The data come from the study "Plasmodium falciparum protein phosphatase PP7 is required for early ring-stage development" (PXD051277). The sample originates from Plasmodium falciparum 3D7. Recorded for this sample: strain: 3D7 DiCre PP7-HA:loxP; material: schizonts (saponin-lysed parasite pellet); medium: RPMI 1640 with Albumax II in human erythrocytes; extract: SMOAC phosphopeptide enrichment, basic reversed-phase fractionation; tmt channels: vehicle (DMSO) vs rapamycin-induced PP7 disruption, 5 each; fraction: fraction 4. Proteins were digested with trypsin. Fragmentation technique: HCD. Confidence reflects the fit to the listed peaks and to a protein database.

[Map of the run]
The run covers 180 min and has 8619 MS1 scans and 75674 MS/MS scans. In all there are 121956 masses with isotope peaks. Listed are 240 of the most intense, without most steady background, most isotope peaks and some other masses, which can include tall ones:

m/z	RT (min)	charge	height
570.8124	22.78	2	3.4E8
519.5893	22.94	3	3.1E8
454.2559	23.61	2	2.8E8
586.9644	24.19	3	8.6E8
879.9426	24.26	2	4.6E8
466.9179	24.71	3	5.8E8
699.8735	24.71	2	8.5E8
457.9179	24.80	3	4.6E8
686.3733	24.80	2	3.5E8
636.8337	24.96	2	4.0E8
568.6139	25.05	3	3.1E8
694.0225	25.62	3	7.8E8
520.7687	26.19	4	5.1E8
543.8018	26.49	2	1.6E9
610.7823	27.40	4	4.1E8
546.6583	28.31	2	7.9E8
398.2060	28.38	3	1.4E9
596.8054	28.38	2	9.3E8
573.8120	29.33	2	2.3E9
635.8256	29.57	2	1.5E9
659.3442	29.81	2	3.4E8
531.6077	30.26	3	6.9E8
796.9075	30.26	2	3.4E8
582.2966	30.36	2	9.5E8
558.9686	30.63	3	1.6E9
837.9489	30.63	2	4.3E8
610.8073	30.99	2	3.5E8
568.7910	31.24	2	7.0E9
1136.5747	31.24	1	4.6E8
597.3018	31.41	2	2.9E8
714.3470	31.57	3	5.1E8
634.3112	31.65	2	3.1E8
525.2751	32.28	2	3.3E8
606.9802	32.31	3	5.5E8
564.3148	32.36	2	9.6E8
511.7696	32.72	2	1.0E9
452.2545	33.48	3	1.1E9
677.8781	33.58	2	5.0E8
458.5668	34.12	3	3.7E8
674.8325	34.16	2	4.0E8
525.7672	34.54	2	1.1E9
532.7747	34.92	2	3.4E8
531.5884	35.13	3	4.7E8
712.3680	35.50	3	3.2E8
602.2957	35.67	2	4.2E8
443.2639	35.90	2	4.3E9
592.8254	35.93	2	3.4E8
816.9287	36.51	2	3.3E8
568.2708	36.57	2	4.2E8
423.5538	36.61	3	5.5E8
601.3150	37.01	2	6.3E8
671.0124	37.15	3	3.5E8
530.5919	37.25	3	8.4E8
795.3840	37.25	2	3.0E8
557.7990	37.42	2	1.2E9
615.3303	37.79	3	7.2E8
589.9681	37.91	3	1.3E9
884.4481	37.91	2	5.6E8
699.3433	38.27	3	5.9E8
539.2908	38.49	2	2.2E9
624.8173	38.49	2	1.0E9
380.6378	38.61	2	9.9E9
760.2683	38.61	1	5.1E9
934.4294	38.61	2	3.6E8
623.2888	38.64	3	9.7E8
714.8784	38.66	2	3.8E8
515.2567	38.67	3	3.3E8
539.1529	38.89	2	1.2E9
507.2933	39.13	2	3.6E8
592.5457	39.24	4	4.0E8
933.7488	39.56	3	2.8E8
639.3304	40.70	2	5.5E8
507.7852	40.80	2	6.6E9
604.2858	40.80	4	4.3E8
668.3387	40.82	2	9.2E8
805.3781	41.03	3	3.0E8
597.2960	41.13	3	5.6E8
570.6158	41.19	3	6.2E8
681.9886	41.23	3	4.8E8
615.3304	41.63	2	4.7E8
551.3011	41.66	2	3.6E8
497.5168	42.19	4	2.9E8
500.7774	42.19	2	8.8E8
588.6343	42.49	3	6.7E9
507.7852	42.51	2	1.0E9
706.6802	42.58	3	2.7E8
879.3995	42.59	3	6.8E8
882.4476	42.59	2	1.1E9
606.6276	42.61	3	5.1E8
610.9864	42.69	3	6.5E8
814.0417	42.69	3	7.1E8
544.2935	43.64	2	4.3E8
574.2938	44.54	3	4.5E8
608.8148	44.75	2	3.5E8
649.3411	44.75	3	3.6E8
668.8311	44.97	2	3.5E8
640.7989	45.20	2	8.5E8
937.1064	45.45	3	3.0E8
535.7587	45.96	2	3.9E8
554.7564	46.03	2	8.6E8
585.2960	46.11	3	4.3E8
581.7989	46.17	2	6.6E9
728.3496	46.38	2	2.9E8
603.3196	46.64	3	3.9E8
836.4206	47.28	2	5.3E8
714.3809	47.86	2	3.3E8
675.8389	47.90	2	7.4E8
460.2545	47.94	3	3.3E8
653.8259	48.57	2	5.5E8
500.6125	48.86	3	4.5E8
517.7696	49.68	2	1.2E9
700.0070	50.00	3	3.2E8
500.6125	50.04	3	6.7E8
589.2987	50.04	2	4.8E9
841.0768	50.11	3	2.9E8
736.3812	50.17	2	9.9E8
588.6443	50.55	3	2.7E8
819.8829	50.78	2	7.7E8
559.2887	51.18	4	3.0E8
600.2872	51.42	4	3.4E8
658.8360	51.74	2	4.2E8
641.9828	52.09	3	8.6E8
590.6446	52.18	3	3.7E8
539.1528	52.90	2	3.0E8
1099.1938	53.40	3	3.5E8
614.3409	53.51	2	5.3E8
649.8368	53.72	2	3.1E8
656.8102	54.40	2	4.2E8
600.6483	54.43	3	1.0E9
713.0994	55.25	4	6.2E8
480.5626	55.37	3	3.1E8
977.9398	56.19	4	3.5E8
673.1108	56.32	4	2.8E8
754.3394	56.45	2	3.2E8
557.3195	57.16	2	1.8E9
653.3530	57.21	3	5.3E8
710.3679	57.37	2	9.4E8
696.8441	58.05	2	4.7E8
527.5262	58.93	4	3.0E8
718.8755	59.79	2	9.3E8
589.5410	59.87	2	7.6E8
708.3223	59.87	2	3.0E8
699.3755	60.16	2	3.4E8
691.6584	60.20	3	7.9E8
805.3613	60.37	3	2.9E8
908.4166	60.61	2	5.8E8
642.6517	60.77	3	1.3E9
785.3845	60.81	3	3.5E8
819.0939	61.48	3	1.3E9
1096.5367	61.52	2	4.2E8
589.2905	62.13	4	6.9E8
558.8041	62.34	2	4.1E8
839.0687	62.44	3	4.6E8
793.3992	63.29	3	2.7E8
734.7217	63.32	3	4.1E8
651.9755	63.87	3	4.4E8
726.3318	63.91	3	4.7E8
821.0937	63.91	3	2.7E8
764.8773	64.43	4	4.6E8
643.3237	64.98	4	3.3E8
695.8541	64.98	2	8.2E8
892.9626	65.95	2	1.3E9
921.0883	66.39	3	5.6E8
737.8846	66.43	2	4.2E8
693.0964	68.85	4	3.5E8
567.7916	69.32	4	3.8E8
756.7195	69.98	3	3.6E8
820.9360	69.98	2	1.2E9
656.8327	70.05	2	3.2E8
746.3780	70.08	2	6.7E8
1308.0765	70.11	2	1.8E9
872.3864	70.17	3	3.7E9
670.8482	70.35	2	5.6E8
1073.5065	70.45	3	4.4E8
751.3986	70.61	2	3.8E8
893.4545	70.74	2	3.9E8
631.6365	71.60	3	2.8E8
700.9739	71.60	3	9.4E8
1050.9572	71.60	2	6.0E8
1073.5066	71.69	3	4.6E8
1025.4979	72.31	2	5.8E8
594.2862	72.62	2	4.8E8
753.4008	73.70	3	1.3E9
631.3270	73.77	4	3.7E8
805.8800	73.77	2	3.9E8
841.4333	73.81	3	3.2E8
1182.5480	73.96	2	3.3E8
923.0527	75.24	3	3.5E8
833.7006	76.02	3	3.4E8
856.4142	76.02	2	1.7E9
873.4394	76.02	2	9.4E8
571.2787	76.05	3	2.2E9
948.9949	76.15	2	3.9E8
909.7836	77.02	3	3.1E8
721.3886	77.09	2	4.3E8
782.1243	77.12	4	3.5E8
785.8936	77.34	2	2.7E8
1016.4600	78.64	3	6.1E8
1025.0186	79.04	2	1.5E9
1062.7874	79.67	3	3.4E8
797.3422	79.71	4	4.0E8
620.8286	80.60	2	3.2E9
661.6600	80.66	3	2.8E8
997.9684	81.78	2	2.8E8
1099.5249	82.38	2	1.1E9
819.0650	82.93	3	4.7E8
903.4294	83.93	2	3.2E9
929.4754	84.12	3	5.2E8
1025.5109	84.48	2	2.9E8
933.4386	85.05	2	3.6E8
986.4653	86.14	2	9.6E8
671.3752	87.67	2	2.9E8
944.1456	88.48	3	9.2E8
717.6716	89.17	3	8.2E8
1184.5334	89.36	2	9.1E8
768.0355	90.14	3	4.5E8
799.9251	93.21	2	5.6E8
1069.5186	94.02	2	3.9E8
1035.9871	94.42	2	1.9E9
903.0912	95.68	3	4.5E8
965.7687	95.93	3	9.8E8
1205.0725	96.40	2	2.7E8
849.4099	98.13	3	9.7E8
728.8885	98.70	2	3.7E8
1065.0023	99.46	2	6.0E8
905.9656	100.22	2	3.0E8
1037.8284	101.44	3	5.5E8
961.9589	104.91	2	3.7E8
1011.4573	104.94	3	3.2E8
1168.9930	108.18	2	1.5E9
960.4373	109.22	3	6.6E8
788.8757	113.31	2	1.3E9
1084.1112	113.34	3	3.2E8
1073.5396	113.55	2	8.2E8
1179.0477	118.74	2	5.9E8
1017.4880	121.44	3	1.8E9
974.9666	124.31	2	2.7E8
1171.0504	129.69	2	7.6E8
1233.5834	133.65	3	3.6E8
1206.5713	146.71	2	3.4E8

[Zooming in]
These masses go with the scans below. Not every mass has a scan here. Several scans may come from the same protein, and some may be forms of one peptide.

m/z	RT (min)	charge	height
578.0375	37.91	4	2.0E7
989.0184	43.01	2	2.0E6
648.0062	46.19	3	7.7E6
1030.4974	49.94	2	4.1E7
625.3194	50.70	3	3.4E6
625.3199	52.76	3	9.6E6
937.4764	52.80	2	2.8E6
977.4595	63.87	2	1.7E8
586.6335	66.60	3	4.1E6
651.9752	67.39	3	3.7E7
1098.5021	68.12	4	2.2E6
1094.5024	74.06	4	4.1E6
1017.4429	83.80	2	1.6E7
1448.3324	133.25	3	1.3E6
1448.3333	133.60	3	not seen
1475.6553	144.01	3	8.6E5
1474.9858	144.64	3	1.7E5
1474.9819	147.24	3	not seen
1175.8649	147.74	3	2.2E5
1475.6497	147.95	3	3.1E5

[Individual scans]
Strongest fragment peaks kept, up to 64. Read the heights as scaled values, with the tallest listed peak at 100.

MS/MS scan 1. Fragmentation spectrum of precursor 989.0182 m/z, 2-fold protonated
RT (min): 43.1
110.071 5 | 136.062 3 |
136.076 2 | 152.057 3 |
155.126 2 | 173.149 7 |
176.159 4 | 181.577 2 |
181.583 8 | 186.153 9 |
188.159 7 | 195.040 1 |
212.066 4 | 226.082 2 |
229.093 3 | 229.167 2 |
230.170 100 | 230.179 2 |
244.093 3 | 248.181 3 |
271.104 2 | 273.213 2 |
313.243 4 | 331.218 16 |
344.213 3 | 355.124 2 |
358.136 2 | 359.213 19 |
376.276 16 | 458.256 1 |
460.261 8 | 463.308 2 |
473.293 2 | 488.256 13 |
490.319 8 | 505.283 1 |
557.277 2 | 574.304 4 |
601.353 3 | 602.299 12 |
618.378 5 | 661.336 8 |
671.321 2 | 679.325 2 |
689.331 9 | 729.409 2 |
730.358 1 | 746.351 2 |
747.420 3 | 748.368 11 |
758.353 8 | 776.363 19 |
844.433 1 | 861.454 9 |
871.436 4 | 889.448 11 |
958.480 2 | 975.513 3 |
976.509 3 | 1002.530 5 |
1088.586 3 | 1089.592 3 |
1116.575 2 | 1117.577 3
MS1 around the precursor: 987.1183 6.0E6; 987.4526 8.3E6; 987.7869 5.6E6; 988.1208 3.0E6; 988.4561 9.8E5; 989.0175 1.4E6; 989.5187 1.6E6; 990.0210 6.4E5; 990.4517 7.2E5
Candidates, best first:
#1 [TMT6plex]-EENSSIINNEQNK[TMT6plex], confident
From: Zinc finger protein, putative (PF3D7_0818500, Q8IB20)
Peak annotations:
ion	m/z
int(EN-H2O)	226.08
int(NN)	229.09
tag ion	230.17
int(EN)	244.09
a1	331.22
int(NNE)	358.14
b1	359.21
y1	376.28
a2	460.26
y2-NH3	473.29
b2	488.26
y2	490.32
a3	574.30
b3	602.30
y3	618.38
a4	661.34
b4-H2O	671.32
b4	689.33
y4-H2O	729.41
y4	747.42
a5	748.37
b5-H2O	758.35
b5	776.36
y5-NH3	844.43
a6	861.45
b6-H2O	871.44
b6	889.45
y6-NH3	958.48
y6	975.51
y6 M+1	976.51
b7	1002.53
y7	1088.59
y7 M+1	1089.59
b8	1116.58

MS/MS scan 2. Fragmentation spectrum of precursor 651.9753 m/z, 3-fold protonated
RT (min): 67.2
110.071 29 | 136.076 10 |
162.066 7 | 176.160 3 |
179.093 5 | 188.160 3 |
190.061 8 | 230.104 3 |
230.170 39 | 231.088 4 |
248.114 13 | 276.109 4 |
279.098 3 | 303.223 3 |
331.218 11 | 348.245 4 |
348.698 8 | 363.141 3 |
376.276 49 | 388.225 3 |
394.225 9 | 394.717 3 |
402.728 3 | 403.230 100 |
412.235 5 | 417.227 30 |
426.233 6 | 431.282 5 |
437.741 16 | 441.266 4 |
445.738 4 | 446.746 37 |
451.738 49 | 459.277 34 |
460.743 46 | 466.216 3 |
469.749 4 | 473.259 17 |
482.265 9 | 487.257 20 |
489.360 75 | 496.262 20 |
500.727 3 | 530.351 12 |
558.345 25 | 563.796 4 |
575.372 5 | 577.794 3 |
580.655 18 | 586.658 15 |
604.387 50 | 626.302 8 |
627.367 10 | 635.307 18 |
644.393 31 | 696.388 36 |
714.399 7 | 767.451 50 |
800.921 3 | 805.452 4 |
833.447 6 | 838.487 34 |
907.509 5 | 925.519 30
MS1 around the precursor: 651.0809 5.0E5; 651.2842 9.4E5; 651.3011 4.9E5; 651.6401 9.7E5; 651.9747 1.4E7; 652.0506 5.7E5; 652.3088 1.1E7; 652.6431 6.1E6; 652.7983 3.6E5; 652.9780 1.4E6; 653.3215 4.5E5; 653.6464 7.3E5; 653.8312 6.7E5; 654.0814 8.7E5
Candidates, best first:
#1 [TMT6plex]-TQVS[Phospho]SHS[Phospho]AYDLK[TMT6plex], tentative
#2 [TMT6plex]-TQVSS[Phospho]HS[Phospho]AYDLK[TMT6plex], doubtful
#3 [TMT6plex]-TQVS[Phospho]S[Phospho]HSAYDLK[TMT6plex], doubtful
From: Trophozoite stage antigen (PF3D7_0318700, Q9NDU5)
Peak annotations, assuming the first:
ion	m/z
Imm-H	110.07
Imm-Y	136.08
tag ion	230.17
a1	303.22
b1	331.22
y1	376.28
b6-H3PO4++	426.23
a2	431.28
b2-H2O	441.27
b2	459.28
b6-H2O++	466.22
y2	489.36
a3	530.35
b3	558.35
y3	604.39
b4-H3PO4	627.37
b5-H3PO4	714.40
y4	767.45
y5	838.49
y6-H3PO4	907.51

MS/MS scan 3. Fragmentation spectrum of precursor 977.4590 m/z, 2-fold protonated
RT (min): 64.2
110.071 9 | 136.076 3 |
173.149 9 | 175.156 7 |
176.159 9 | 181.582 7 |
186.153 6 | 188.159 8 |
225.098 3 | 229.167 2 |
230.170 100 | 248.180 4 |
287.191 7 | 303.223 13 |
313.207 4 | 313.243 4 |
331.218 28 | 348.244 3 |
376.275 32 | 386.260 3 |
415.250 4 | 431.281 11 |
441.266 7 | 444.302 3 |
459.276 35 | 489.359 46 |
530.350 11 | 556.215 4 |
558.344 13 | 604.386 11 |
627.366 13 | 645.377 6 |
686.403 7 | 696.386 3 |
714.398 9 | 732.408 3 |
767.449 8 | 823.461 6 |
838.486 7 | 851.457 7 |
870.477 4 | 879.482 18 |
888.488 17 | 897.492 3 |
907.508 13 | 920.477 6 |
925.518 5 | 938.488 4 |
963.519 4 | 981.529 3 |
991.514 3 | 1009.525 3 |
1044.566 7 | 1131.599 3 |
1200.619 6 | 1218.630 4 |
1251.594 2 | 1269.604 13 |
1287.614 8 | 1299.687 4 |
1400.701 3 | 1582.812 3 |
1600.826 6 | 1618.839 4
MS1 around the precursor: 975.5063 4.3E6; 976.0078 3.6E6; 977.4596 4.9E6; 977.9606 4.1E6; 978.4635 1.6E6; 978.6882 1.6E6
Candidates, best first:
#1 [TMT6plex]-TQVS[Phospho]SHS[Phospho]AYDLK[TMT6plex], tentative
#2 [TMT6plex]-TQVSS[Phospho]HS[Phospho]AYDLK[TMT6plex], tentative
From: Trophozoite stage antigen (PF3D7_0318700, Q9NDU5)
Peak annotations, assuming the first:
ion	m/z
Imm-H	110.07
Imm-Y	136.08
int(SH)	225.10
tag ion	230.17
a1	303.22
b1	331.22
y1	376.28
a2	431.28
b2-H2O	441.27
b2	459.28
y2	489.36
a3	530.35
b3	558.34
y3	604.39
b4-H3PO4	627.37
b5-H3PO4	714.40
y4	767.45
y5	838.49
b6-H3PO4	851.46
y6-H3PO4	907.51
y7-H3PO4	1044.57
y8-H3PO4	1131.60

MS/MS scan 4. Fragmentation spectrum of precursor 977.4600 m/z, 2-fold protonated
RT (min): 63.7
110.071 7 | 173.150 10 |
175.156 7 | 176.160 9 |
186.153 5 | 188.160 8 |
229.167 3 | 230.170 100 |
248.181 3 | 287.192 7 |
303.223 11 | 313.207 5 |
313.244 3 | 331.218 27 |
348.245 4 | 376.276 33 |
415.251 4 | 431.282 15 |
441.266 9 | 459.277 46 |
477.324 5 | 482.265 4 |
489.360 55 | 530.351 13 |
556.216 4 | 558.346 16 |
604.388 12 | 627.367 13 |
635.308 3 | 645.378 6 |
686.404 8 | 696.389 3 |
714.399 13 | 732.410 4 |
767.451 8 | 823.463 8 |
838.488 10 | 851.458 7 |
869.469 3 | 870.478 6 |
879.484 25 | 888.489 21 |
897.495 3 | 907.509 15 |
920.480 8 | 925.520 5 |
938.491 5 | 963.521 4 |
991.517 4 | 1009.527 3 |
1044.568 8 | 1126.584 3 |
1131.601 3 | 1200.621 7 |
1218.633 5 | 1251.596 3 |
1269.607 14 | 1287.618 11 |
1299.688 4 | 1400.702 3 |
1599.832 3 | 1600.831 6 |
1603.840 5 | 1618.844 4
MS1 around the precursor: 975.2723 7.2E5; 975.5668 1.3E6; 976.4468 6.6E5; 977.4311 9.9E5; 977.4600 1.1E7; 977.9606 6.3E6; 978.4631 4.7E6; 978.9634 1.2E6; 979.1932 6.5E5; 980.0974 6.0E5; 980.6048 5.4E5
Candidates, best first:
#1 [TMT6plex]-TQVSS[Phospho]HS[Phospho]AYDLK[TMT6plex], tentative
#2 [TMT6plex]-TQVS[Phospho]SHS[Phospho]AYDLK[TMT6plex], tentative
From: Trophozoite stage antigen (PF3D7_0318700, Q9NDU5)
Peak annotations, assuming the first:
ion	m/z
Imm-H	110.07
tag ion	230.17
a1	303.22
b1	331.22
y1	376.28
a2	431.28
b2-H2O	441.27
b2	459.28
y2	489.36
a3	530.35
b3	558.35
y3	604.39
b4-H2O	627.37
b4	645.38
b5-H3PO4	714.40
y4	767.45
y5	838.49
b6-H3PO4	851.46
y6-H3PO4	907.51
y7-H3PO4	1044.57

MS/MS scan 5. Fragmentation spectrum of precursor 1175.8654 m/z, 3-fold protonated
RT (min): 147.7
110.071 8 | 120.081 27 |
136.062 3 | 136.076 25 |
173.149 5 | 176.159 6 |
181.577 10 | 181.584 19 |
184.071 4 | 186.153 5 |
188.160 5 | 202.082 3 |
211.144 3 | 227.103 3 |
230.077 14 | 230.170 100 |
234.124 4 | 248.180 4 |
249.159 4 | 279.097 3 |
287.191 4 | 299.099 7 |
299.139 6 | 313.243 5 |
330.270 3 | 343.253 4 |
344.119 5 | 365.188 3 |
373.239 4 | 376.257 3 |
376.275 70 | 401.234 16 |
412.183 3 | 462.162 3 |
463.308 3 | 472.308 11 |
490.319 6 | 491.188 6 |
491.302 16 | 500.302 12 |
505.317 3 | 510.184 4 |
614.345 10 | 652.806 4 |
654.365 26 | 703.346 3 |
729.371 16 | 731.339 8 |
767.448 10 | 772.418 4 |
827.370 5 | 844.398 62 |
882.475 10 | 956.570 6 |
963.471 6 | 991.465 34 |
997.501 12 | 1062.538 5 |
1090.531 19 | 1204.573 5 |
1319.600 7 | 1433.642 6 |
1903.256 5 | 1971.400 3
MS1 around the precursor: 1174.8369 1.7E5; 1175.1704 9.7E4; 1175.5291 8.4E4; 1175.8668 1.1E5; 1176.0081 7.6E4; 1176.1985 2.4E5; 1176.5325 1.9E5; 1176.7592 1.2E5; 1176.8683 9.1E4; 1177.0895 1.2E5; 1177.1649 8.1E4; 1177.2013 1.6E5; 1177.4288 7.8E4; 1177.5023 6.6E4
Candidates, best first:
#1 [TMT6plex]-GNVNDDFVNDNFIYYDS[Phospho]NIDDIYDK[TMT6plex], tentative
#2 [TMT6plex]-GNVNDDFVNDNFIYY[Phospho]DSNIDDIYDK[TMT6plex], doubtful
#3 [TMT6plex]-GNVNDDFVNDNFIY[Phospho]YDSNIDDIYDK[TMT6plex], doubtful
From: Ubiquitin-like protein, putative (PF3D7_0922100, Q8I2T2)
Peak annotations, assuming the first:
ion	m/z
Imm-F	120.08
Imm-Y	136.08
int(ND-CO)	202.08
int(ND)	230.08
tag ion	230.17
int(YD)	279.10
b1	287.19
int(NDN)	344.12
a2	373.24
y1	376.28
b2	401.23
a3	472.31
int(NDNF)	491.19
y2	491.30
b3	500.30
b4	614.35
y3	654.37
b5	729.37
y4	767.45
b6-NH3	827.37
b6	844.40
y5	882.48
a7	963.47
b7	991.47
y6	997.50
a8	1062.54
b8	1090.53
b9	1204.57
b10	1319.60
b11	1433.64

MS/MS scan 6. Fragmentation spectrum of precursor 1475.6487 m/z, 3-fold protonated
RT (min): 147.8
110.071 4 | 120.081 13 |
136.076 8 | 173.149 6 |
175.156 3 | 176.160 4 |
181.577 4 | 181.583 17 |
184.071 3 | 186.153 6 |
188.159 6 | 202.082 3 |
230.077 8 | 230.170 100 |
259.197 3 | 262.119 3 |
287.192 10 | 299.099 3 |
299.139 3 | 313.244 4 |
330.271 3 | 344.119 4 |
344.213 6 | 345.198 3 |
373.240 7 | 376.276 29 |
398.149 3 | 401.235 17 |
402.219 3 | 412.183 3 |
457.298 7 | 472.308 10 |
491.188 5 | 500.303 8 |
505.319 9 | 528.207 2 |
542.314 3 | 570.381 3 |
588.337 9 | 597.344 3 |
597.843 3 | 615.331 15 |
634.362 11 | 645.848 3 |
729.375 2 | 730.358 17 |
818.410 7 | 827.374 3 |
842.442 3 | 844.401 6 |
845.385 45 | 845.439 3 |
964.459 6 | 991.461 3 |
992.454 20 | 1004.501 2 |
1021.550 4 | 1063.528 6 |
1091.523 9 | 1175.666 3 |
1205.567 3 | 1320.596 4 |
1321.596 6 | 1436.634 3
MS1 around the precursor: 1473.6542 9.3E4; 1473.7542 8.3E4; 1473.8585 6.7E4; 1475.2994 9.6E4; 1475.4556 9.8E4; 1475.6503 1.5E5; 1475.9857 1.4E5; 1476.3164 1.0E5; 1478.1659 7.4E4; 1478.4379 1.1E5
Candidates, best first:
#1 [TMT6plex]-GNVN[Deamidated]DDFVNDNFIY[Phospho]YDSNIDDIY[Phospho]DK[TMT6plex]SDEEK[TMT6plex] picked at isotope +1, fairly confident
From: Ubiquitin-like protein, putative (PF3D7_0922100, Q8I2T2)
Peak annotations:
ion	m/z
Imm-F	120.08
Imm-Y	136.08
int(SN-H2O)	184.07
int(SN)	202.08
int(ND)	230.08
tag ion	230.17
a1	259.20
int(NF)	262.12
b1	287.19
int(NDN)	344.12
a2	373.24
y1	376.28
b2	401.24
a3	472.31
int(NDNF)	491.19
b3	500.30
y2	505.32
y6-H2O++	588.34
y6++	597.34
y6++ M+1	597.84
b4	615.33
y3	634.36
y7-H2O++	645.85
b5	730.36
y5-H2O	818.41
b6-H2O	827.37
b6	845.39
a7	964.46
b7	992.45
a8	1063.53
b8	1091.52
y6-H2O	1175.67
b9	1205.57
b10	1320.60
b10 M+1	1321.60

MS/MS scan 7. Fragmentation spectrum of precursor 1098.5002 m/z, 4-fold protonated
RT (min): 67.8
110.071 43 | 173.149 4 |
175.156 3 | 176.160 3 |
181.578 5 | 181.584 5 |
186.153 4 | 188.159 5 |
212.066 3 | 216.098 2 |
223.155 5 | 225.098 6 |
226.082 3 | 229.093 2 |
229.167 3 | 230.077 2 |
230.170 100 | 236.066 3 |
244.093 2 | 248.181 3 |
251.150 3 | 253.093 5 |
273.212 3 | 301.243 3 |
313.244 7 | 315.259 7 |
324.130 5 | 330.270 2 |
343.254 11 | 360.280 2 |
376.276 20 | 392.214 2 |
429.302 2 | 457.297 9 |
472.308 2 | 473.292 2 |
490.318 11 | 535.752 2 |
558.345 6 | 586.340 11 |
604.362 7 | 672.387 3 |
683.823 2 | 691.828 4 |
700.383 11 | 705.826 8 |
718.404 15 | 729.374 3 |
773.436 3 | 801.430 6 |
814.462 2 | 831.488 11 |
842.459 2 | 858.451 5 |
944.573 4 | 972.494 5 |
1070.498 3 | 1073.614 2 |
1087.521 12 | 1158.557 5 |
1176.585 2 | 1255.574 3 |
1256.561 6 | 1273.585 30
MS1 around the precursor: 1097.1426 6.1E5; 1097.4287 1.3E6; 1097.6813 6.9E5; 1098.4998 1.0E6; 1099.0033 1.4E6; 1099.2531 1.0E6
Candidates, best first:
#1 [TMT6plex]-LNENTGNDADHIQNEDNK[TMT6plex]M[Oxidation]S[Phospho]S[Phospho]QNNEIINNNK[TMT6plex], confident
From: Ubiquitin-like protein, putative (PF3D7_0922100, Q8I2T2)
Peak annotations:
ion	m/z
Imm-H	110.07
int(NT)	216.10
int(HI-CO)	223.16
int(DH-CO)	225.10
int(NE-H2O)	226.08
int(NN)	229.09
int(ND)	230.08
tag ion	230.17
int(NE)	244.09
int(HI)	251.15
int(DH)	253.09
a1	315.26
int(ADH)	324.13
b1	343.25
y1	376.28
a2	429.30
b2	457.30
y2-H2O	472.31
y2-NH3	473.29
y2	490.32
a3	558.35
b3	586.34
y3	604.36
a4	672.39
b4	700.38
b11++	705.83
y4	718.40
a5	773.44
b5	801.43
y5-NH3	814.46
y5	831.49
b6	858.45
y6	944.57
b7	972.49
b8-NH3	1070.50
y7	1073.61
b8	1087.52
b9	1158.56
b10-H2O	1255.57
b10-NH3	1256.56
b10	1273.59

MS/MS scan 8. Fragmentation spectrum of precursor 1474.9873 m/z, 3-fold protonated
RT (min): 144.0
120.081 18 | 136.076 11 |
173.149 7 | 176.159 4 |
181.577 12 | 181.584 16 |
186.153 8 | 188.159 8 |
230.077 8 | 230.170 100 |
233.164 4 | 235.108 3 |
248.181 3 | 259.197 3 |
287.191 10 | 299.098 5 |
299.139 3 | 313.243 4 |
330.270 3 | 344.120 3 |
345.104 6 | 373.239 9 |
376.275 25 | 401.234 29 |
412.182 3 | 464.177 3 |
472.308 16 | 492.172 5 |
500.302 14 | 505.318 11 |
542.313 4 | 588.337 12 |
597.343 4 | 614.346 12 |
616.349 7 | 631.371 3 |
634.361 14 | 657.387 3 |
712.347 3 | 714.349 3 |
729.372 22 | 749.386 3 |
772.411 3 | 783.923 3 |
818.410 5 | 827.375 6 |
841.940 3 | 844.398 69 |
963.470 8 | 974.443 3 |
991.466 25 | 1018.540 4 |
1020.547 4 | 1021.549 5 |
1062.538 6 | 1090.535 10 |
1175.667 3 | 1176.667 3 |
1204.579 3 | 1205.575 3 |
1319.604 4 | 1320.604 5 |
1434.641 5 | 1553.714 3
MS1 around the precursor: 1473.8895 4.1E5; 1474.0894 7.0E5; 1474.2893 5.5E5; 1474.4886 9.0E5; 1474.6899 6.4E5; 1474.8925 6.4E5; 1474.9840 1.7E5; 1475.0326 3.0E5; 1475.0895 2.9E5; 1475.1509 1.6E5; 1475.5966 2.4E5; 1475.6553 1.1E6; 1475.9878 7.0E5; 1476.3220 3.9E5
Candidates, best first:
#1 [TMT6plex]-GNVNDDFVNDNFIYYDS[Phospho]NIDDIYDK[TMT6plex]S[Phospho]DEEK[TMT6plex], tentative
#2 [TMT6plex]-GNVNDDFVNDNFIY[Phospho]YDSNIDDIYDK[TMT6plex]S[Phospho]DEEK[TMT6plex], doubtful
#3 [TMT6plex]-GNVNDDFVNDNFIYY[Phospho]DSNIDDIYDK[TMT6plex]S[Phospho]DEEK[TMT6plex], doubtful
From: Ubiquitin-like protein, putative (PF3D7_0922100, Q8I2T2)
Peak annotations, assuming the first:
ion	m/z
Imm-F	120.08
Imm-Y	136.08
int(ND)	230.08
tag ion	230.17
a1	259.20
b1	287.19
int(NDN)	344.12
int(NDD)	345.10
a2	373.24
y1	376.28
b2	401.23
a3	472.31
int(NDDF)	492.17
b3	500.30
y2	505.32
y6-H3PO4++	588.34
b4	614.35
y3-H2O	616.35
y3	634.36
b5-NH3	712.35
b5	729.37
y4	749.39
y9-H3PO4++	783.92
y5-H3PO4	818.41
b6-NH3	827.38
b6	844.40
a7	963.47
b7-NH3	974.44
b7	991.47
a8	1062.54
b8	1090.54
y6-H3PO4	1175.67
y6-H3PO4 M+1	1176.67
b9	1204.58
b9 M+1	1205.58
b10	1319.60
b10 M+1	1320.60

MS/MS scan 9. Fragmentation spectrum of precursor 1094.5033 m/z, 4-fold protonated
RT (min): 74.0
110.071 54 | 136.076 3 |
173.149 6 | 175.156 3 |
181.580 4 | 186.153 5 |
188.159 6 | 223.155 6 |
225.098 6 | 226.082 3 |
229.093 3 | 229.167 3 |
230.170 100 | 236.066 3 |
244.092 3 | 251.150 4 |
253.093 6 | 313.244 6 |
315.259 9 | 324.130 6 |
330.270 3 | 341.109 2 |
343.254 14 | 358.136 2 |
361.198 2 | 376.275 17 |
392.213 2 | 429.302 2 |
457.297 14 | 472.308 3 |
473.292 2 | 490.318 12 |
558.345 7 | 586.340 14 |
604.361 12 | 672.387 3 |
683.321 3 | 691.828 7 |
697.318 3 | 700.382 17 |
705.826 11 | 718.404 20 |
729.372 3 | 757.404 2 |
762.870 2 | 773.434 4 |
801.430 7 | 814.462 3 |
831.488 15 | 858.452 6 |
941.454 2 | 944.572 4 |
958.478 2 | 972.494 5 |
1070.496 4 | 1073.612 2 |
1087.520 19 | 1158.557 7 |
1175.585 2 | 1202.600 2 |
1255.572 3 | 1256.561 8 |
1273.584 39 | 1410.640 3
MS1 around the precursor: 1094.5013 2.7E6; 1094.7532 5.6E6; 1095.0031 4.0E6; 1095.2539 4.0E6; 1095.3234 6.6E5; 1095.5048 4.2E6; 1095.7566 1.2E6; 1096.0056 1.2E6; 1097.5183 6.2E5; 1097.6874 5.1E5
Compared with scan 7, this peptide measures about 15.99 Da lighter. The peaks in common include that scan's b11++, y1, y2, y3, y4, y5, y6 and y7.
Candidates, best first:
#1 [TMT6plex]-LNENTGNDADHIQNEDNK[TMT6plex]MS[Phospho]S[Phospho]QNNEIINNNK[TMT6plex], confident
From: Ubiquitin-like protein, putative (PF3D7_0922100, Q8I2T2)
Peak annotations:
ion	m/z
Imm-H	110.07
int(HI-CO)	223.16
int(DH-CO)	225.10
int(NE-H2O)	226.08
int(NN)	229.09
tag ion	230.17
int(NE)	244.09
int(HI)	251.15
int(DH)	253.09
a1	315.26
int(ADH)	324.13
b1	343.25
int(NEN)	358.14
y1	376.28
a2	429.30
b2	457.30
y2-H2O	472.31
y2-NH3	473.29
y2	490.32
a3	558.35
b3	586.34
y3	604.36
a4	672.39
b11-NH3++	697.32
b4	700.38
b11++	705.83
y4	718.40
a5	773.43
b5	801.43
y5-NH3	814.46
y5	831.49
b6	858.45
y6	944.57
b7	972.49
b8-NH3	1070.50
y7	1073.61
b8	1087.52
b9	1158.56
b10-H2O	1255.57
b10-NH3	1256.56
b10	1273.58
b11	1410.64

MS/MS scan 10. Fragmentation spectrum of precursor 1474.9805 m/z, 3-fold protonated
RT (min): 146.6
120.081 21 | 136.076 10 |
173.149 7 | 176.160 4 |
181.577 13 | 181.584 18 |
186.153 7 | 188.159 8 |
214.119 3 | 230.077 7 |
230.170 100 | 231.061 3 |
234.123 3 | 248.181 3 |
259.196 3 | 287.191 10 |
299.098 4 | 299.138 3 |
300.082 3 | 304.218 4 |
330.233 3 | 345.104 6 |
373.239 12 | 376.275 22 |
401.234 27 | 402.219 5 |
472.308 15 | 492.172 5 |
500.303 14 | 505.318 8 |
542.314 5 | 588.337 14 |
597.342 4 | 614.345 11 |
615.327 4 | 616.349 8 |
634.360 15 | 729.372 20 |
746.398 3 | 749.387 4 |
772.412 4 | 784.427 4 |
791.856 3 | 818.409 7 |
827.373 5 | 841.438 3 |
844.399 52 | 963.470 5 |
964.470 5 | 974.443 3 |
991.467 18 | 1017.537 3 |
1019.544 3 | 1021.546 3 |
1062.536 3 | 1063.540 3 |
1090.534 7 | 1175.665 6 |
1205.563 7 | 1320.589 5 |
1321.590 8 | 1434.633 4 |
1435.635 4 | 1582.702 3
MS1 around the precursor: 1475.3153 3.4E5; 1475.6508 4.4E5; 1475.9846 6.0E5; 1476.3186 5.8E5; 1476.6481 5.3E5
Candidates, best first:
#1 [TMT6plex]-GNVNDDFVNDNFIYYDS[Phospho]NIDDIYDK[TMT6plex]S[Phospho]DEEK[TMT6plex], tentative
#2 [TMT6plex]-GNVNDDFVNDNFIY[Phospho]YDSNIDDIYDK[TMT6plex]S[Phospho]DEEK[TMT6plex], doubtful
#3 [TMT6plex]-GNVNDDFVNDNFIYY[Phospho]DSNIDDIYDK[TMT6plex]S[Phospho]DEEK[TMT6plex], doubtful
From: Ubiquitin-like protein, putative (PF3D7_0922100, Q8I2T2)
Peak annotations, assuming the first:
ion	m/z
Imm-F	120.08
Imm-Y	136.08
int(NV)	214.12
int(ND)	230.08
tag ion	230.17
int(DD)	231.06
a1	259.20
b1	287.19
int(NDD)	345.10
a2	373.24
y1	376.28
b2	401.23
a3	472.31
int(NDDF)	492.17
b3	500.30
y2	505.32
y6-H3PO4++	588.34
b4	614.35
y3-H2O	616.35
y3	634.36
b5	729.37
y4	749.39
y5-H3PO4	818.41
b6-NH3	827.37
y10-H3PO4++	841.44
b6	844.40
a7	963.47
a7 M+1	964.47
b7-NH3	974.44
b7	991.47
a8	1062.54
a8 M+1	1063.54
b8	1090.53
y6-H3PO4	1175.67

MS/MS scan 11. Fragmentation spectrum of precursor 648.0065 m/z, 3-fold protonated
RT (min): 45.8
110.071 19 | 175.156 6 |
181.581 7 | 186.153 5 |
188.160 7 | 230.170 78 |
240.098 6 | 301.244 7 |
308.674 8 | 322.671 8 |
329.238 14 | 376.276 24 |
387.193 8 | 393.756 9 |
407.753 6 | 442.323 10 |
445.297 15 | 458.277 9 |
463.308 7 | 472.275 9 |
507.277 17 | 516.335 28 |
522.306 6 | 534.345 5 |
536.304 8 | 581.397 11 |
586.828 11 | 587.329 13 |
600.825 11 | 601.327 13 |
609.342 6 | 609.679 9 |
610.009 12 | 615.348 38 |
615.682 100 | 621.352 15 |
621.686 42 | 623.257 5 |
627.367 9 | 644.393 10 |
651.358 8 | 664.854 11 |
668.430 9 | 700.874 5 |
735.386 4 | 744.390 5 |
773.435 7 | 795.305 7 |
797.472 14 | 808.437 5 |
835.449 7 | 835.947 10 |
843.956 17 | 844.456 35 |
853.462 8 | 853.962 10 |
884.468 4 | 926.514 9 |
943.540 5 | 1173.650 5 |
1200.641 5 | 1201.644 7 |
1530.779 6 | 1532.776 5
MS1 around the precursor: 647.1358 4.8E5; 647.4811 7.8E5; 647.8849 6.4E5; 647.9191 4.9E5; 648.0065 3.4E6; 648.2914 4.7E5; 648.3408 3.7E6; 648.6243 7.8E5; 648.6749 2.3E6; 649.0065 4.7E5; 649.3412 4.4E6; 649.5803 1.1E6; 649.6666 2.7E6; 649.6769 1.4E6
Candidates, best first:
#1 [TMT6plex]-EY[Phospho]LQK[TMT6plex]QAS[Phospho]K[TMT6plex], leaning
From: Uncharacterized protein (PF3D7_1369600, A0A5K1K942), if the peptide is right
Peak annotations:
ion	m/z
tag ion	230.17
y1	376.28
y2-H3PO4	445.30
y3-H3PO4	516.34
b5++	600.83
b5++ M+1	601.33
precursor-H3PO4+++	615.35
y4-H3PO4	644.39
b6++	664.85
b5	1200.64
b5 M+1	1201.64

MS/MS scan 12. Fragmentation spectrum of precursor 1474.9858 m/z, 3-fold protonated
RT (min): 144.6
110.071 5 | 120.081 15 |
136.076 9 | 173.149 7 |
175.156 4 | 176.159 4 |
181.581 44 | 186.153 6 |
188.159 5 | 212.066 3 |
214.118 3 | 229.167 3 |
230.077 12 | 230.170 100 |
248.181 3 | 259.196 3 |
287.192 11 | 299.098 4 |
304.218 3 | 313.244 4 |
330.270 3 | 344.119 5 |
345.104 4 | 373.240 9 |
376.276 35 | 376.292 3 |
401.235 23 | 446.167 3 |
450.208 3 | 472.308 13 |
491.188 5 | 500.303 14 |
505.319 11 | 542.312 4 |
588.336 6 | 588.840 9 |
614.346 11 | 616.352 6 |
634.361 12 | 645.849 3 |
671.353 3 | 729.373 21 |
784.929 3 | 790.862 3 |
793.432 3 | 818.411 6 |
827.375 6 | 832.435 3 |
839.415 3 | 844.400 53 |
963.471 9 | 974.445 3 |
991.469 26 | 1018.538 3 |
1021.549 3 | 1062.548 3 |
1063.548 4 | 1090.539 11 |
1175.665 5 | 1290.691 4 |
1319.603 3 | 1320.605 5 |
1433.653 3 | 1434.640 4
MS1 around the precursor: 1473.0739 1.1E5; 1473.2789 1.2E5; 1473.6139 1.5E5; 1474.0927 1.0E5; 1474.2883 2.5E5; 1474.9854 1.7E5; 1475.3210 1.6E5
Candidates, best first:
#1 [TMT6plex]-GNVNDDFVNDNFIYYDS[Phospho]NIDDIYDK[TMT6plex]S[Phospho]DEEK[TMT6plex], tentative
#2 [TMT6plex]-GNVNDDFVNDNFIYY[Phospho]DSNIDDIYDK[TMT6plex]S[Phospho]DEEK[TMT6plex], doubtful
#3 [TMT6plex]-GNVNDDFVNDNFIY[Phospho]YDSNIDDIYDK[TMT6plex]S[Phospho]DEEK[TMT6plex], doubtful
From: Ubiquitin-like protein, putative (PF3D7_0922100, Q8I2T2)
Peak annotations, assuming the first:
ion	m/z
Imm-F	120.08
Imm-Y	136.08
int(NV)	214.12
int(ND)	230.08
tag ion	230.17
a1	259.20
b1	287.19
int(NDN)	344.12
int(NDD)	345.10
a2	373.24
y1	376.28
b2	401.24
a3	472.31
int(NDNF)	491.19
b3	500.30
y2	505.32
y6-H3PO4++	588.34
y6-H3PO4++ M+1	588.84
b4	614.35
y3-H2O	616.35
y3	634.36
y7-H3PO4++	645.85
b5	729.37
y5-H3PO4	818.41
b6-NH3	827.38
b6	844.40
a7	963.47
b7-NH3	974.45
b7	991.47
a8	1062.55
a8 M+1	1063.55
b8	1090.54
y6-H3PO4	1175.67
y7-H3PO4	1290.69
b10	1319.60
b10 M+1	1320.61
b11	1433.65

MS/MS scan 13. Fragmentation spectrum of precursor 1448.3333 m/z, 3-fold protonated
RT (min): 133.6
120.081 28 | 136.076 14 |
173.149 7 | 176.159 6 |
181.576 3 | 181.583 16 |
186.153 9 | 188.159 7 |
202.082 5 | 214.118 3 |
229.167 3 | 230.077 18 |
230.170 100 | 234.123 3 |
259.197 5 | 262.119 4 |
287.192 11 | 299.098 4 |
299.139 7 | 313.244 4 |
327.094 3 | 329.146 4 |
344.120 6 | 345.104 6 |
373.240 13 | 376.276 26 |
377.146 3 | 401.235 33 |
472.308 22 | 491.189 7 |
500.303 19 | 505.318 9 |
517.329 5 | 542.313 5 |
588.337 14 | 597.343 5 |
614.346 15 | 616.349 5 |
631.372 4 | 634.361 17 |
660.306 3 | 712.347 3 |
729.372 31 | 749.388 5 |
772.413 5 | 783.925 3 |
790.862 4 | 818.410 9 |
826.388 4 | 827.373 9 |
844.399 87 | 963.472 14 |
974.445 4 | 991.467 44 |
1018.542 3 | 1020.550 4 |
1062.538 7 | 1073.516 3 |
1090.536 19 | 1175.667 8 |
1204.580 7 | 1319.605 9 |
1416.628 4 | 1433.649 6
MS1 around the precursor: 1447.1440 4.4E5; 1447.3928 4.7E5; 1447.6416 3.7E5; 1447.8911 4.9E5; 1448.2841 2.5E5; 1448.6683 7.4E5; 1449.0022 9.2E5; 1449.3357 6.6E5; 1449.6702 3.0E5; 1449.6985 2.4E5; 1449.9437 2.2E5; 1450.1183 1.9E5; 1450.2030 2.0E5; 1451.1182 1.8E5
Candidates, best first:
#1 [TMT6plex]-GNVNDDFVNDNFIYYDSNIDDIYDK[TMT6plex]S[Phospho]DEEK[TMT6plex], confident
From: Ubiquitin-like protein, putative (PF3D7_0922100, Q8I2T2)
Peak annotations:
ion	m/z
Imm-F	120.08
Imm-Y	136.08
int(SN)	202.08
int(NV)	214.12
int(ND)	230.08
tag ion	230.17
int(NF-CO)	234.12
a1	259.20
int(NF)	262.12
b1	287.19
int(VND)	329.15
int(NDN)	344.12
int(NDD)	345.10
a2	373.24
y1	376.28
int(DNF)	377.15
b2	401.24
a3	472.31
int(NDNF)	491.19
b3	500.30
y2	505.32
y6-H3PO4++	588.34
b4	614.35
y3-H2O	616.35
y3	634.36
b5-NH3	712.35
b5	729.37
y4	749.39
y9-H3PO4++	783.93
y5-H3PO4	818.41
b6-H2O	826.39
b6-NH3	827.37
b6	844.40
a7	963.47
b7-NH3	974.45
b7	991.47
a8	1062.54
b8-NH3	1073.52
b8	1090.54
y6-H3PO4	1175.67
b9	1204.58
b10	1319.61
b11-NH3	1416.63
b11	1433.65

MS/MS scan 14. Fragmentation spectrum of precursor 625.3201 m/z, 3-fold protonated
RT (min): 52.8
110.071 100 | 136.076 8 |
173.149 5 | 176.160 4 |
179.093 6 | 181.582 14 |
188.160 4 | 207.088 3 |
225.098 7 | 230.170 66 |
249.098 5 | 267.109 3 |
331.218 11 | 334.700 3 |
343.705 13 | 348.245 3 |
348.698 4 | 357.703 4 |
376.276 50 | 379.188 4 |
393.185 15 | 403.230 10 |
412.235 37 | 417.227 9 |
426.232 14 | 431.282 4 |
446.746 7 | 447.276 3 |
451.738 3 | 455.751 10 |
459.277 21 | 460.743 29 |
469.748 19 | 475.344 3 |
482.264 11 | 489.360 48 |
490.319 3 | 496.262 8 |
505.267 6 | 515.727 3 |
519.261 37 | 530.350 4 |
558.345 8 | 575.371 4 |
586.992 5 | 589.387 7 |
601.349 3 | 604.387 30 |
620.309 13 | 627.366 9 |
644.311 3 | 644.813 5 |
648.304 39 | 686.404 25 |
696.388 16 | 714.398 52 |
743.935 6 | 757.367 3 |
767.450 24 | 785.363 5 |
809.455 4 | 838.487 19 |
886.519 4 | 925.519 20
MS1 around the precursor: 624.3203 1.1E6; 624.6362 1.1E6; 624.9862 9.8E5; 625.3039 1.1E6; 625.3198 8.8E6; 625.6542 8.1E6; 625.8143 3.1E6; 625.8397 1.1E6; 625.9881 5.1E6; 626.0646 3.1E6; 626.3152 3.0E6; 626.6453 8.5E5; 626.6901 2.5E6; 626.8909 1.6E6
Candidates, best first:
#1 [TMT6plex]-TQVS[Phospho]SHSAYDLK[TMT6plex], fairly confident
#2 [TMT6plex]-TQVSS[Phospho]HSAYDLK[TMT6plex], doubtful
From: Trophozoite stage antigen (PF3D7_0318700, Q9NDU5)
Peak annotations, assuming the first:
ion	m/z
Imm-H	110.07
Imm-Y	136.08
int(SH-H2O)	207.09
int(SH)	225.10
tag ion	230.17
b1	331.22
y1	376.28
b6-H3PO4++	426.23
a2	431.28
b2	459.28
b7-H3PO4++	469.75
y2	489.36
b8-H3PO4++	505.27
a3	530.35
b3	558.35
y3	604.39
b4-H3PO4	627.37
b10-H3PO4++	644.31
b10-H3PO4++ M+1	644.81
b5-H3PO4	714.40
y4	767.45
y5	838.49
y6	925.52

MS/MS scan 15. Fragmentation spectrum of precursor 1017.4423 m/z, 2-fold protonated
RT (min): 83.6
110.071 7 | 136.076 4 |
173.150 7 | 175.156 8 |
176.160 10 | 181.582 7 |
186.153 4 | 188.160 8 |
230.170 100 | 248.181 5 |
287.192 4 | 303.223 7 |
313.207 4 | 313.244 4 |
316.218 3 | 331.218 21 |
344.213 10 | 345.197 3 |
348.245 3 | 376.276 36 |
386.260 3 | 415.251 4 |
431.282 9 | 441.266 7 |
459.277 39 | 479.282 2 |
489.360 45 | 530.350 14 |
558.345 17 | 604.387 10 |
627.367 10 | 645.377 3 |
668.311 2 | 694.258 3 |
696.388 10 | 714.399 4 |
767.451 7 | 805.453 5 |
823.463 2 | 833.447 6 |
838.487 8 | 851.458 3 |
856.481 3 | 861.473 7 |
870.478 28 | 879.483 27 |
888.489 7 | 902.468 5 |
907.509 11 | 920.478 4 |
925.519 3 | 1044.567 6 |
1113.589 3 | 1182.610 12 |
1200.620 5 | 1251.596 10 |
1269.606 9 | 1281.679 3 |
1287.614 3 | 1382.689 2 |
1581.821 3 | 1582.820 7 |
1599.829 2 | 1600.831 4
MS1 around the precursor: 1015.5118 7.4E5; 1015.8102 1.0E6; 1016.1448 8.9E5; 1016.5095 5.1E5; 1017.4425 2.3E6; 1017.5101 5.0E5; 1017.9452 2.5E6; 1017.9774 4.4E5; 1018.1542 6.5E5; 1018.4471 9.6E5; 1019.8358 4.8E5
Candidates, best first:
#1 [TMT6plex]-TQVS[Phospho]S[Phospho]HS[Phospho]AYDLK[TMT6plex], tentative
From: Trophozoite stage antigen (PF3D7_0318700, Q9NDU5), if the peptide is right
Peak annotations:
ion	m/z
Imm-H	110.07
Imm-Y	136.08
tag ion	230.17
a1	303.22
b1	331.22
y1	376.28
a2	431.28
b2-H2O	441.27
b2	459.28
y2	489.36
a3	530.35
b3	558.35
y3	604.39
b4-H3PO4	627.37
y4	767.45
y5	838.49
y6-H3PO4	907.51
y7-H3PO4	1044.57

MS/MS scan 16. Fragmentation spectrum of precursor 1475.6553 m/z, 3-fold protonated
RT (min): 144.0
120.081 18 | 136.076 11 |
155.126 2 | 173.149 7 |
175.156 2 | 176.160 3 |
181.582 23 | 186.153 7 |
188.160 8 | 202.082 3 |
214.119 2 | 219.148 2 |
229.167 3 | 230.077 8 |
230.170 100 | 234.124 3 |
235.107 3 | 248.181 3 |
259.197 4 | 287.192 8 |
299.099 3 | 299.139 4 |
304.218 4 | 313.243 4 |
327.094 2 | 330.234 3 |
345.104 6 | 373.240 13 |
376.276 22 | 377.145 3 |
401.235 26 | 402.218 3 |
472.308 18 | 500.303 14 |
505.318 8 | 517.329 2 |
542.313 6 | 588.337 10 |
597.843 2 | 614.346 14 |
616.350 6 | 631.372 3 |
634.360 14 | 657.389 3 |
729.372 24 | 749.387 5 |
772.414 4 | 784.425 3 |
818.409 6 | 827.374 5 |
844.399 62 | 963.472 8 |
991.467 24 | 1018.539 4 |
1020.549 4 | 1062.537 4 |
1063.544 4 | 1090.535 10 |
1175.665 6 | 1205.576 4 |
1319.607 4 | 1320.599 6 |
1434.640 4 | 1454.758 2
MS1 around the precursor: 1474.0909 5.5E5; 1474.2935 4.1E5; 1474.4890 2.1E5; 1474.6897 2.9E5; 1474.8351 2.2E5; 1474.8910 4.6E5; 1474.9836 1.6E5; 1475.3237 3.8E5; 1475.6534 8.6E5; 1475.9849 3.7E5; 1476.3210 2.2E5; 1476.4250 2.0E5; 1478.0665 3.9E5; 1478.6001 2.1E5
Candidates, best first:
#1 [TMT6plex]-GNVNDDFVNDNFIYYDS[Phospho]NIDDIYDK[TMT6plex]S[Phospho]DEEK[TMT6plex] picked at isotope +2, doubtful
#2 [TMT6plex]-GNVNDDFVNDNFIY[Phospho]YDSNIDDIYDK[TMT6plex]S[Phospho]DEEK[TMT6plex] picked at isotope +2, doubtful
#3 [TMT6plex]-GNVNDDFVNDNFIYY[Phospho]DSNIDDIYDK[TMT6plex]S[Phospho]DEEK[TMT6plex] picked at isotope +2, doubtful
#4 [TMT6plex]-GNVNDDFVNDNFIYYDSNIDDIY[Phospho]DK[TMT6plex]S[Phospho]DEEK[TMT6plex] picked at isotope +2, doubtful
From: Ubiquitin-like protein, putative (PF3D7_0922100, Q8I2T2)
Peak annotations, assuming the first:
ion	m/z
Imm-F	120.08
Imm-Y	136.08
int(ND-CO)	202.08
int(NV)	214.12
int(ND)	230.08
tag ion	230.17
a1	259.20
b1	287.19
int(NDD)	345.10
a2	373.24
y1	376.28
int(DNF)	377.15
b2	401.24
a3	472.31
b3	500.30
y2	505.32
y6-H3PO4++	588.34
b4	614.35
y3-H2O	616.35
y3	634.36
b5	729.37
y4	749.39
y5-H3PO4	818.41
b6-NH3	827.37
b6	844.40
a7	963.47
b7	991.47
a8	1062.54
a8 M+1	1063.54
b8	1090.54
y6-H3PO4	1175.67
b10	1319.61

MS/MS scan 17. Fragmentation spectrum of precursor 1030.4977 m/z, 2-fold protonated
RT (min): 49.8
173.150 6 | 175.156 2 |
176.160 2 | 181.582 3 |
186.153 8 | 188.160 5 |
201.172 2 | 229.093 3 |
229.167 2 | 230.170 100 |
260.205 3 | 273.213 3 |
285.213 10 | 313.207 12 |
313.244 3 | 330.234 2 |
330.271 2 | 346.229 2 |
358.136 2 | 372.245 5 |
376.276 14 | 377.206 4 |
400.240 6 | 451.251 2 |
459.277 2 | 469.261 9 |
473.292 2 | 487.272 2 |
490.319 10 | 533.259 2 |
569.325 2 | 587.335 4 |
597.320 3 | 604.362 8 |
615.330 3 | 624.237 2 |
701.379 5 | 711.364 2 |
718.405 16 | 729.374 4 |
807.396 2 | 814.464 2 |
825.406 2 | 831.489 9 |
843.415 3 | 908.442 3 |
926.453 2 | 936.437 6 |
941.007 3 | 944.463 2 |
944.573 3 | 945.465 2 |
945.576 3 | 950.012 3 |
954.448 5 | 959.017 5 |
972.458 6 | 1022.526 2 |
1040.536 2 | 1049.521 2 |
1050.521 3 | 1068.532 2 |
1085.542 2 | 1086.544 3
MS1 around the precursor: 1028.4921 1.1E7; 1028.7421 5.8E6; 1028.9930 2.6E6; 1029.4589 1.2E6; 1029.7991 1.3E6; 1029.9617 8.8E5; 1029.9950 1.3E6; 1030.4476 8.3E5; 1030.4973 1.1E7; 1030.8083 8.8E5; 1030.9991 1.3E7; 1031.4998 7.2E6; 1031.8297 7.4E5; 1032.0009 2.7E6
Against scan 7, this peptide measures about 2330.99 Da lighter. Recurring here: scan 7's y1, y2, y3, y4, y5 and y6.
Candidates, best first:
#1 [TMT6plex]-M[Oxidation]SS[Phospho]QNNEIINNNK[TMT6plex], tentative
#2 [TMT6plex]-M[Oxidation]S[Phospho]SQNNEIINNNK[TMT6plex], doubtful
From: Ubiquitin-like protein, putative (PF3D7_0922100, Q8I2T2)
Peak annotations, assuming the first:
ion	m/z
tag ion	230.17
int(NNE)	358.14
y1	376.28
b1	377.21
b2-CH4SO	400.24
y2-NH3	473.29
y2	490.32
b3-H3PO4	533.26
y3-NH3	587.34
y3	604.36
y4-NH3	701.38
y4	718.41
y5-NH3	814.46
y5	831.49
y6	944.57

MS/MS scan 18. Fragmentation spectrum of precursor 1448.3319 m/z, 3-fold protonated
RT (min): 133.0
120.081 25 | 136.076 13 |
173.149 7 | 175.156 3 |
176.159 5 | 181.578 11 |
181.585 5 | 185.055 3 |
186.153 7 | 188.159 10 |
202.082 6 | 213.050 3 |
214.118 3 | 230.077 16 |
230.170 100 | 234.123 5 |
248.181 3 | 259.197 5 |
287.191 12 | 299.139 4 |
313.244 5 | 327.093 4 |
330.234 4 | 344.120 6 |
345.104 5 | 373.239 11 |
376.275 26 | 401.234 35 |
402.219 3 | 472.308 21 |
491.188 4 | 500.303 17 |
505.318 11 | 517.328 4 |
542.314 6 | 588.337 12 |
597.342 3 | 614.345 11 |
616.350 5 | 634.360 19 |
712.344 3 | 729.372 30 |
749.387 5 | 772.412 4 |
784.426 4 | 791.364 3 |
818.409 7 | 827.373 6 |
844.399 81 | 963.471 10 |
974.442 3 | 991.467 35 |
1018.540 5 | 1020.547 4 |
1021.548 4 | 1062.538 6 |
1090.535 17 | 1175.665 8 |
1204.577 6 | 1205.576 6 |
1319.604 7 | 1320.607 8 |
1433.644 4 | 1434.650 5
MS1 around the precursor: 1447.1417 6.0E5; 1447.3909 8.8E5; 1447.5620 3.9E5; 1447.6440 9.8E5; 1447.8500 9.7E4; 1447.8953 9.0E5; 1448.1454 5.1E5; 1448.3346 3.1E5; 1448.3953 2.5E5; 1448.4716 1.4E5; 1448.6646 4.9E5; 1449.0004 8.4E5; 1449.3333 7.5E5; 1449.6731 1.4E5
The same precursor as scan 13. Shared peaks include that scan's b8, b9, b10, b11, y1, y2, y3 and y4.
Candidates, best first:
#1 [TMT6plex]-GNVNDDFVNDNFIYYDSNIDDIYDK[TMT6plex]S[Phospho]DEEK[TMT6plex], fairly confident
From: Ubiquitin-like protein, putative (PF3D7_0922100, Q8I2T2)
Peak annotations:
ion	m/z
Imm-F	120.08
Imm-Y	136.08
int(SN)	202.08
int(NV)	214.12
int(ND)	230.08
tag ion	230.17
a1	259.20
b1	287.19
int(NDN)	344.12
int(NDD)	345.10
a2	373.24
y1	376.28
b2	401.23
a3	472.31
int(NDNF)	491.19
b3	500.30
y2	505.32
y6-H3PO4++	588.34
b4	614.35
y3-H2O	616.35
y3	634.36
b5-NH3	712.34
b5	729.37
y4	749.39
y5-H3PO4	818.41
b6-NH3	827.37
b6	844.40
a7	963.47
b7-NH3	974.44
b7	991.47
a8	1062.54
b8	1090.54
y6-H3PO4	1175.67
b9	1204.58
b9 M+1	1205.58
b10	1319.60
b10 M+1	1320.61
b11	1433.64
b11 M+1	1434.65

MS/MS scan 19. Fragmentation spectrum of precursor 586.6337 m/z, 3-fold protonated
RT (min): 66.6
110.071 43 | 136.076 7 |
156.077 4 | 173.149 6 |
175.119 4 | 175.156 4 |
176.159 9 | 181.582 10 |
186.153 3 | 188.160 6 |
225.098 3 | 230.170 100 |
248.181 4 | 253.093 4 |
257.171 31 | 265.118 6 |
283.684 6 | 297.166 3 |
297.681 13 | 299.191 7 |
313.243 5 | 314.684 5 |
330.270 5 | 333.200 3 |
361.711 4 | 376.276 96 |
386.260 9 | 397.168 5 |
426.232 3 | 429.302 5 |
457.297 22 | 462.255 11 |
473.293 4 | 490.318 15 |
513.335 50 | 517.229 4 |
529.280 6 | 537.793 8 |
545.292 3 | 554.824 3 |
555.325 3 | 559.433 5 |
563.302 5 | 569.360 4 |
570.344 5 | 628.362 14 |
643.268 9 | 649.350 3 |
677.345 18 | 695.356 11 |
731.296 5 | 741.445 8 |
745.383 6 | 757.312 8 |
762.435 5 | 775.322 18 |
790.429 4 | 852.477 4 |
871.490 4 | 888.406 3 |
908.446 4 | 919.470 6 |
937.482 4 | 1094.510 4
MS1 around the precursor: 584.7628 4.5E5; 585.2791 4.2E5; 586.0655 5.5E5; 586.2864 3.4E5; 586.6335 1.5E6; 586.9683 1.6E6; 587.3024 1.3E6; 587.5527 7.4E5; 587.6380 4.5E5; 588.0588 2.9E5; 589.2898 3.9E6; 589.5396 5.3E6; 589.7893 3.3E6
Candidates, best first: not identified

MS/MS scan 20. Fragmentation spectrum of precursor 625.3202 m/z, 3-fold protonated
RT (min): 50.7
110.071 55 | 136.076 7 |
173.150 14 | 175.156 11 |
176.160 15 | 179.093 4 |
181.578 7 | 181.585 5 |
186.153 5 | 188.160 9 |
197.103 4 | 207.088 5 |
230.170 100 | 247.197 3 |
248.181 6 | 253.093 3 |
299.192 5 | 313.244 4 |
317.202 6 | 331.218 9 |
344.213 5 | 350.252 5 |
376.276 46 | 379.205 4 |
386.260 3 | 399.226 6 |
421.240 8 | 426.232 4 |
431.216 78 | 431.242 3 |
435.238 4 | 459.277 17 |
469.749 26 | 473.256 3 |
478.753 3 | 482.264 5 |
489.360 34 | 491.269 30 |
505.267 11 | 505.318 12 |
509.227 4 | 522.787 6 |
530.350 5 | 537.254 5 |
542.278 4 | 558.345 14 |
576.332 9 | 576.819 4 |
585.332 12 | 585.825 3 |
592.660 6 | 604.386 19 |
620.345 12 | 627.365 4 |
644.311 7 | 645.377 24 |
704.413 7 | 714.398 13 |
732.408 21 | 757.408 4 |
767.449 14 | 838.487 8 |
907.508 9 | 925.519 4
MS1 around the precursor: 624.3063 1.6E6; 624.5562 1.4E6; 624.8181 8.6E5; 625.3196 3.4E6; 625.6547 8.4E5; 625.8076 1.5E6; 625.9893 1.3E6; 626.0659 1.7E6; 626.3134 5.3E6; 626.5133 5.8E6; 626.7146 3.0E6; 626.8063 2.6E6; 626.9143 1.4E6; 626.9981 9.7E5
Same precursor as scan 14, but 2 min earlier. A modification may sit on another residue here, which would move the fragments between the two sites. The peaks in common include that scan's b1, b2, b3, y1, y2, y3, y4 and y5.
Candidates, best first:
#1 [TMT6plex]-TQVSSHS[Phospho]AYDLK[TMT6plex], confident
From: Trophozoite stage antigen (PF3D7_0318700, Q9NDU5)
Peak annotations:
ion	m/z
Imm-H	110.07
Imm-Y	136.08
tag ion	230.17
b1	331.22
y1	376.28
b6-H2O++	426.23
b6++	435.24
b2	459.28
b7-H3PO4++	469.75
y2	489.36
b8-H3PO4++	505.27
y7-H3PO4++	522.79
a3	530.35
b3	558.35
precursor-H3PO4+++	592.66
y3	604.39
b4-H2O	627.37
b10-H3PO4++	644.31
b4	645.38
a5	704.41
b5-H2O	714.40
b5	732.41
y4	767.45
y5	838.49
y6-H3PO4	907.51

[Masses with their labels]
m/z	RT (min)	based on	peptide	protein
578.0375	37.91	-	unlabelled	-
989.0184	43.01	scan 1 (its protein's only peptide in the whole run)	[TMT6plex]-EENSSIINNEQNK[TMT6plex]	Zinc finger protein, putative (Q8IB20) (rests on one peptide)
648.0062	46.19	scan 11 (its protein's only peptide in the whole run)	[TMT6plex]-EY[Phospho]LQK[TMT6plex]QAS[Phospho]K[TMT6plex] (uncertain)	Uncharacterized protein (A0A5K1K942), if the peptide is right (rests on one peptide)
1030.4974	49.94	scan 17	[TMT6plex]-M[Oxidation]SS[Phospho]QNNEIINNNK[TMT6plex] (site uncertain)	Ubiquitin-like protein, putative (Q8I2T2)
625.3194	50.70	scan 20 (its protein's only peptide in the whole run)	[TMT6plex]-TQVSSHS[Phospho]AYDLK[TMT6plex]	Trophozoite stage antigen (Q9NDU5) (rests on one peptide)
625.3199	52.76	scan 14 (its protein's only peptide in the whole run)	[TMT6plex]-TQVS[Phospho]SHSAYDLK[TMT6plex] (site uncertain)	Trophozoite stage antigen (Q9NDU5) (rests on one peptide)
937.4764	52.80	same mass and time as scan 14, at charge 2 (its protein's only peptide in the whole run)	[TMT6plex]-TQVS[Phospho]SHSAYDLK[TMT6plex] (site uncertain)	Trophozoite stage antigen (Q9NDU5) (rests on one peptide)
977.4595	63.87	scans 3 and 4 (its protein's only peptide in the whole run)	[TMT6plex]-TQVS[Phospho]SHS[Phospho]AYDLK[TMT6plex] (site uncertain)	Trophozoite stage antigen (Q9NDU5) (rests on one peptide)
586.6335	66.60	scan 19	unlabelled	-
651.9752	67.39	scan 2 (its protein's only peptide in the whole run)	[TMT6plex]-TQVS[Phospho]SHS[Phospho]AYDLK[TMT6plex] (site uncertain)	Trophozoite stage antigen (Q9NDU5) (rests on one peptide)
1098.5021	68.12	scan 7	[TMT6plex]-LNENTGNDADHIQNEDNK[TMT6plex]M[Oxidation]S[Phospho]S[Phospho]QNNEIINNNK[TMT6plex]	Ubiquitin-like protein, putative (Q8I2T2)
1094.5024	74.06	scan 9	[TMT6plex]-LNENTGNDADHIQNEDNK[TMT6plex]MS[Phospho]S[Phospho]QNNEIINNNK[TMT6plex]	Ubiquitin-like protein, putative (Q8I2T2)
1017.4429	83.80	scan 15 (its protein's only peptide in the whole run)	[TMT6plex]-TQVS[Phospho]S[Phospho]HS[Phospho]AYDLK[TMT6plex] (only a guess)	Trophozoite stage antigen (Q9NDU5), if the peptide is right (rests on one peptide)
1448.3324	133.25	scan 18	[TMT6plex]-GNVNDDFVNDNFIYYDSNIDDIYDK[TMT6plex]S[Phospho]DEEK[TMT6plex]	Ubiquitin-like protein, putative (Q8I2T2)
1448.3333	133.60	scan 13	[TMT6plex]-GNVNDDFVNDNFIYYDSNIDDIYDK[TMT6plex]S[Phospho]DEEK[TMT6plex]	Ubiquitin-like protein, putative (Q8I2T2)
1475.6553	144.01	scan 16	[TMT6plex]-GNVNDDFVNDNFIYYDS[Phospho]NIDDIYDK[TMT6plex]S[Phospho]DEEK[TMT6plex] picked at isotope +2 (site uncertain)	Ubiquitin-like protein, putative (Q8I2T2)
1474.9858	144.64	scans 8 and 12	[TMT6plex]-GNVNDDFVNDNFIYYDS[Phospho]NIDDIYDK[TMT6plex]S[Phospho]DEEK[TMT6plex] (site uncertain)	Ubiquitin-like protein, putative (Q8I2T2)
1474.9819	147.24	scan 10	[TMT6plex]-GNVNDDFVNDNFIYYDS[Phospho]NIDDIYDK[TMT6plex]S[Phospho]DEEK[TMT6plex] (site uncertain)	Ubiquitin-like protein, putative (Q8I2T2)
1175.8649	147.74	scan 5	[TMT6plex]-GNVNDDFVNDNFIYYDS[Phospho]NIDDIYDK[TMT6plex] (site uncertain)	Ubiquitin-like protein, putative (Q8I2T2)
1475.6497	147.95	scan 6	[TMT6plex]-GNVN[Deamidated]DDFVNDNFIY[Phospho]YDSNIDDIY[Phospho]DK[TMT6plex]SDEEK[TMT6plex] picked at isotope +1	Ubiquitin-like protein, putative (Q8I2T2)

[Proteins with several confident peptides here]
- Scans 5, 6, 7, 8, 9, 10, 12, 13, 16, 17 and 18: 4 peptides of Ubiquitin-like protein, putative (PF3D7_0922100, Q8I2T2). These scans cover residues 1235-1265 and 1274-1303 of its 1542 residues.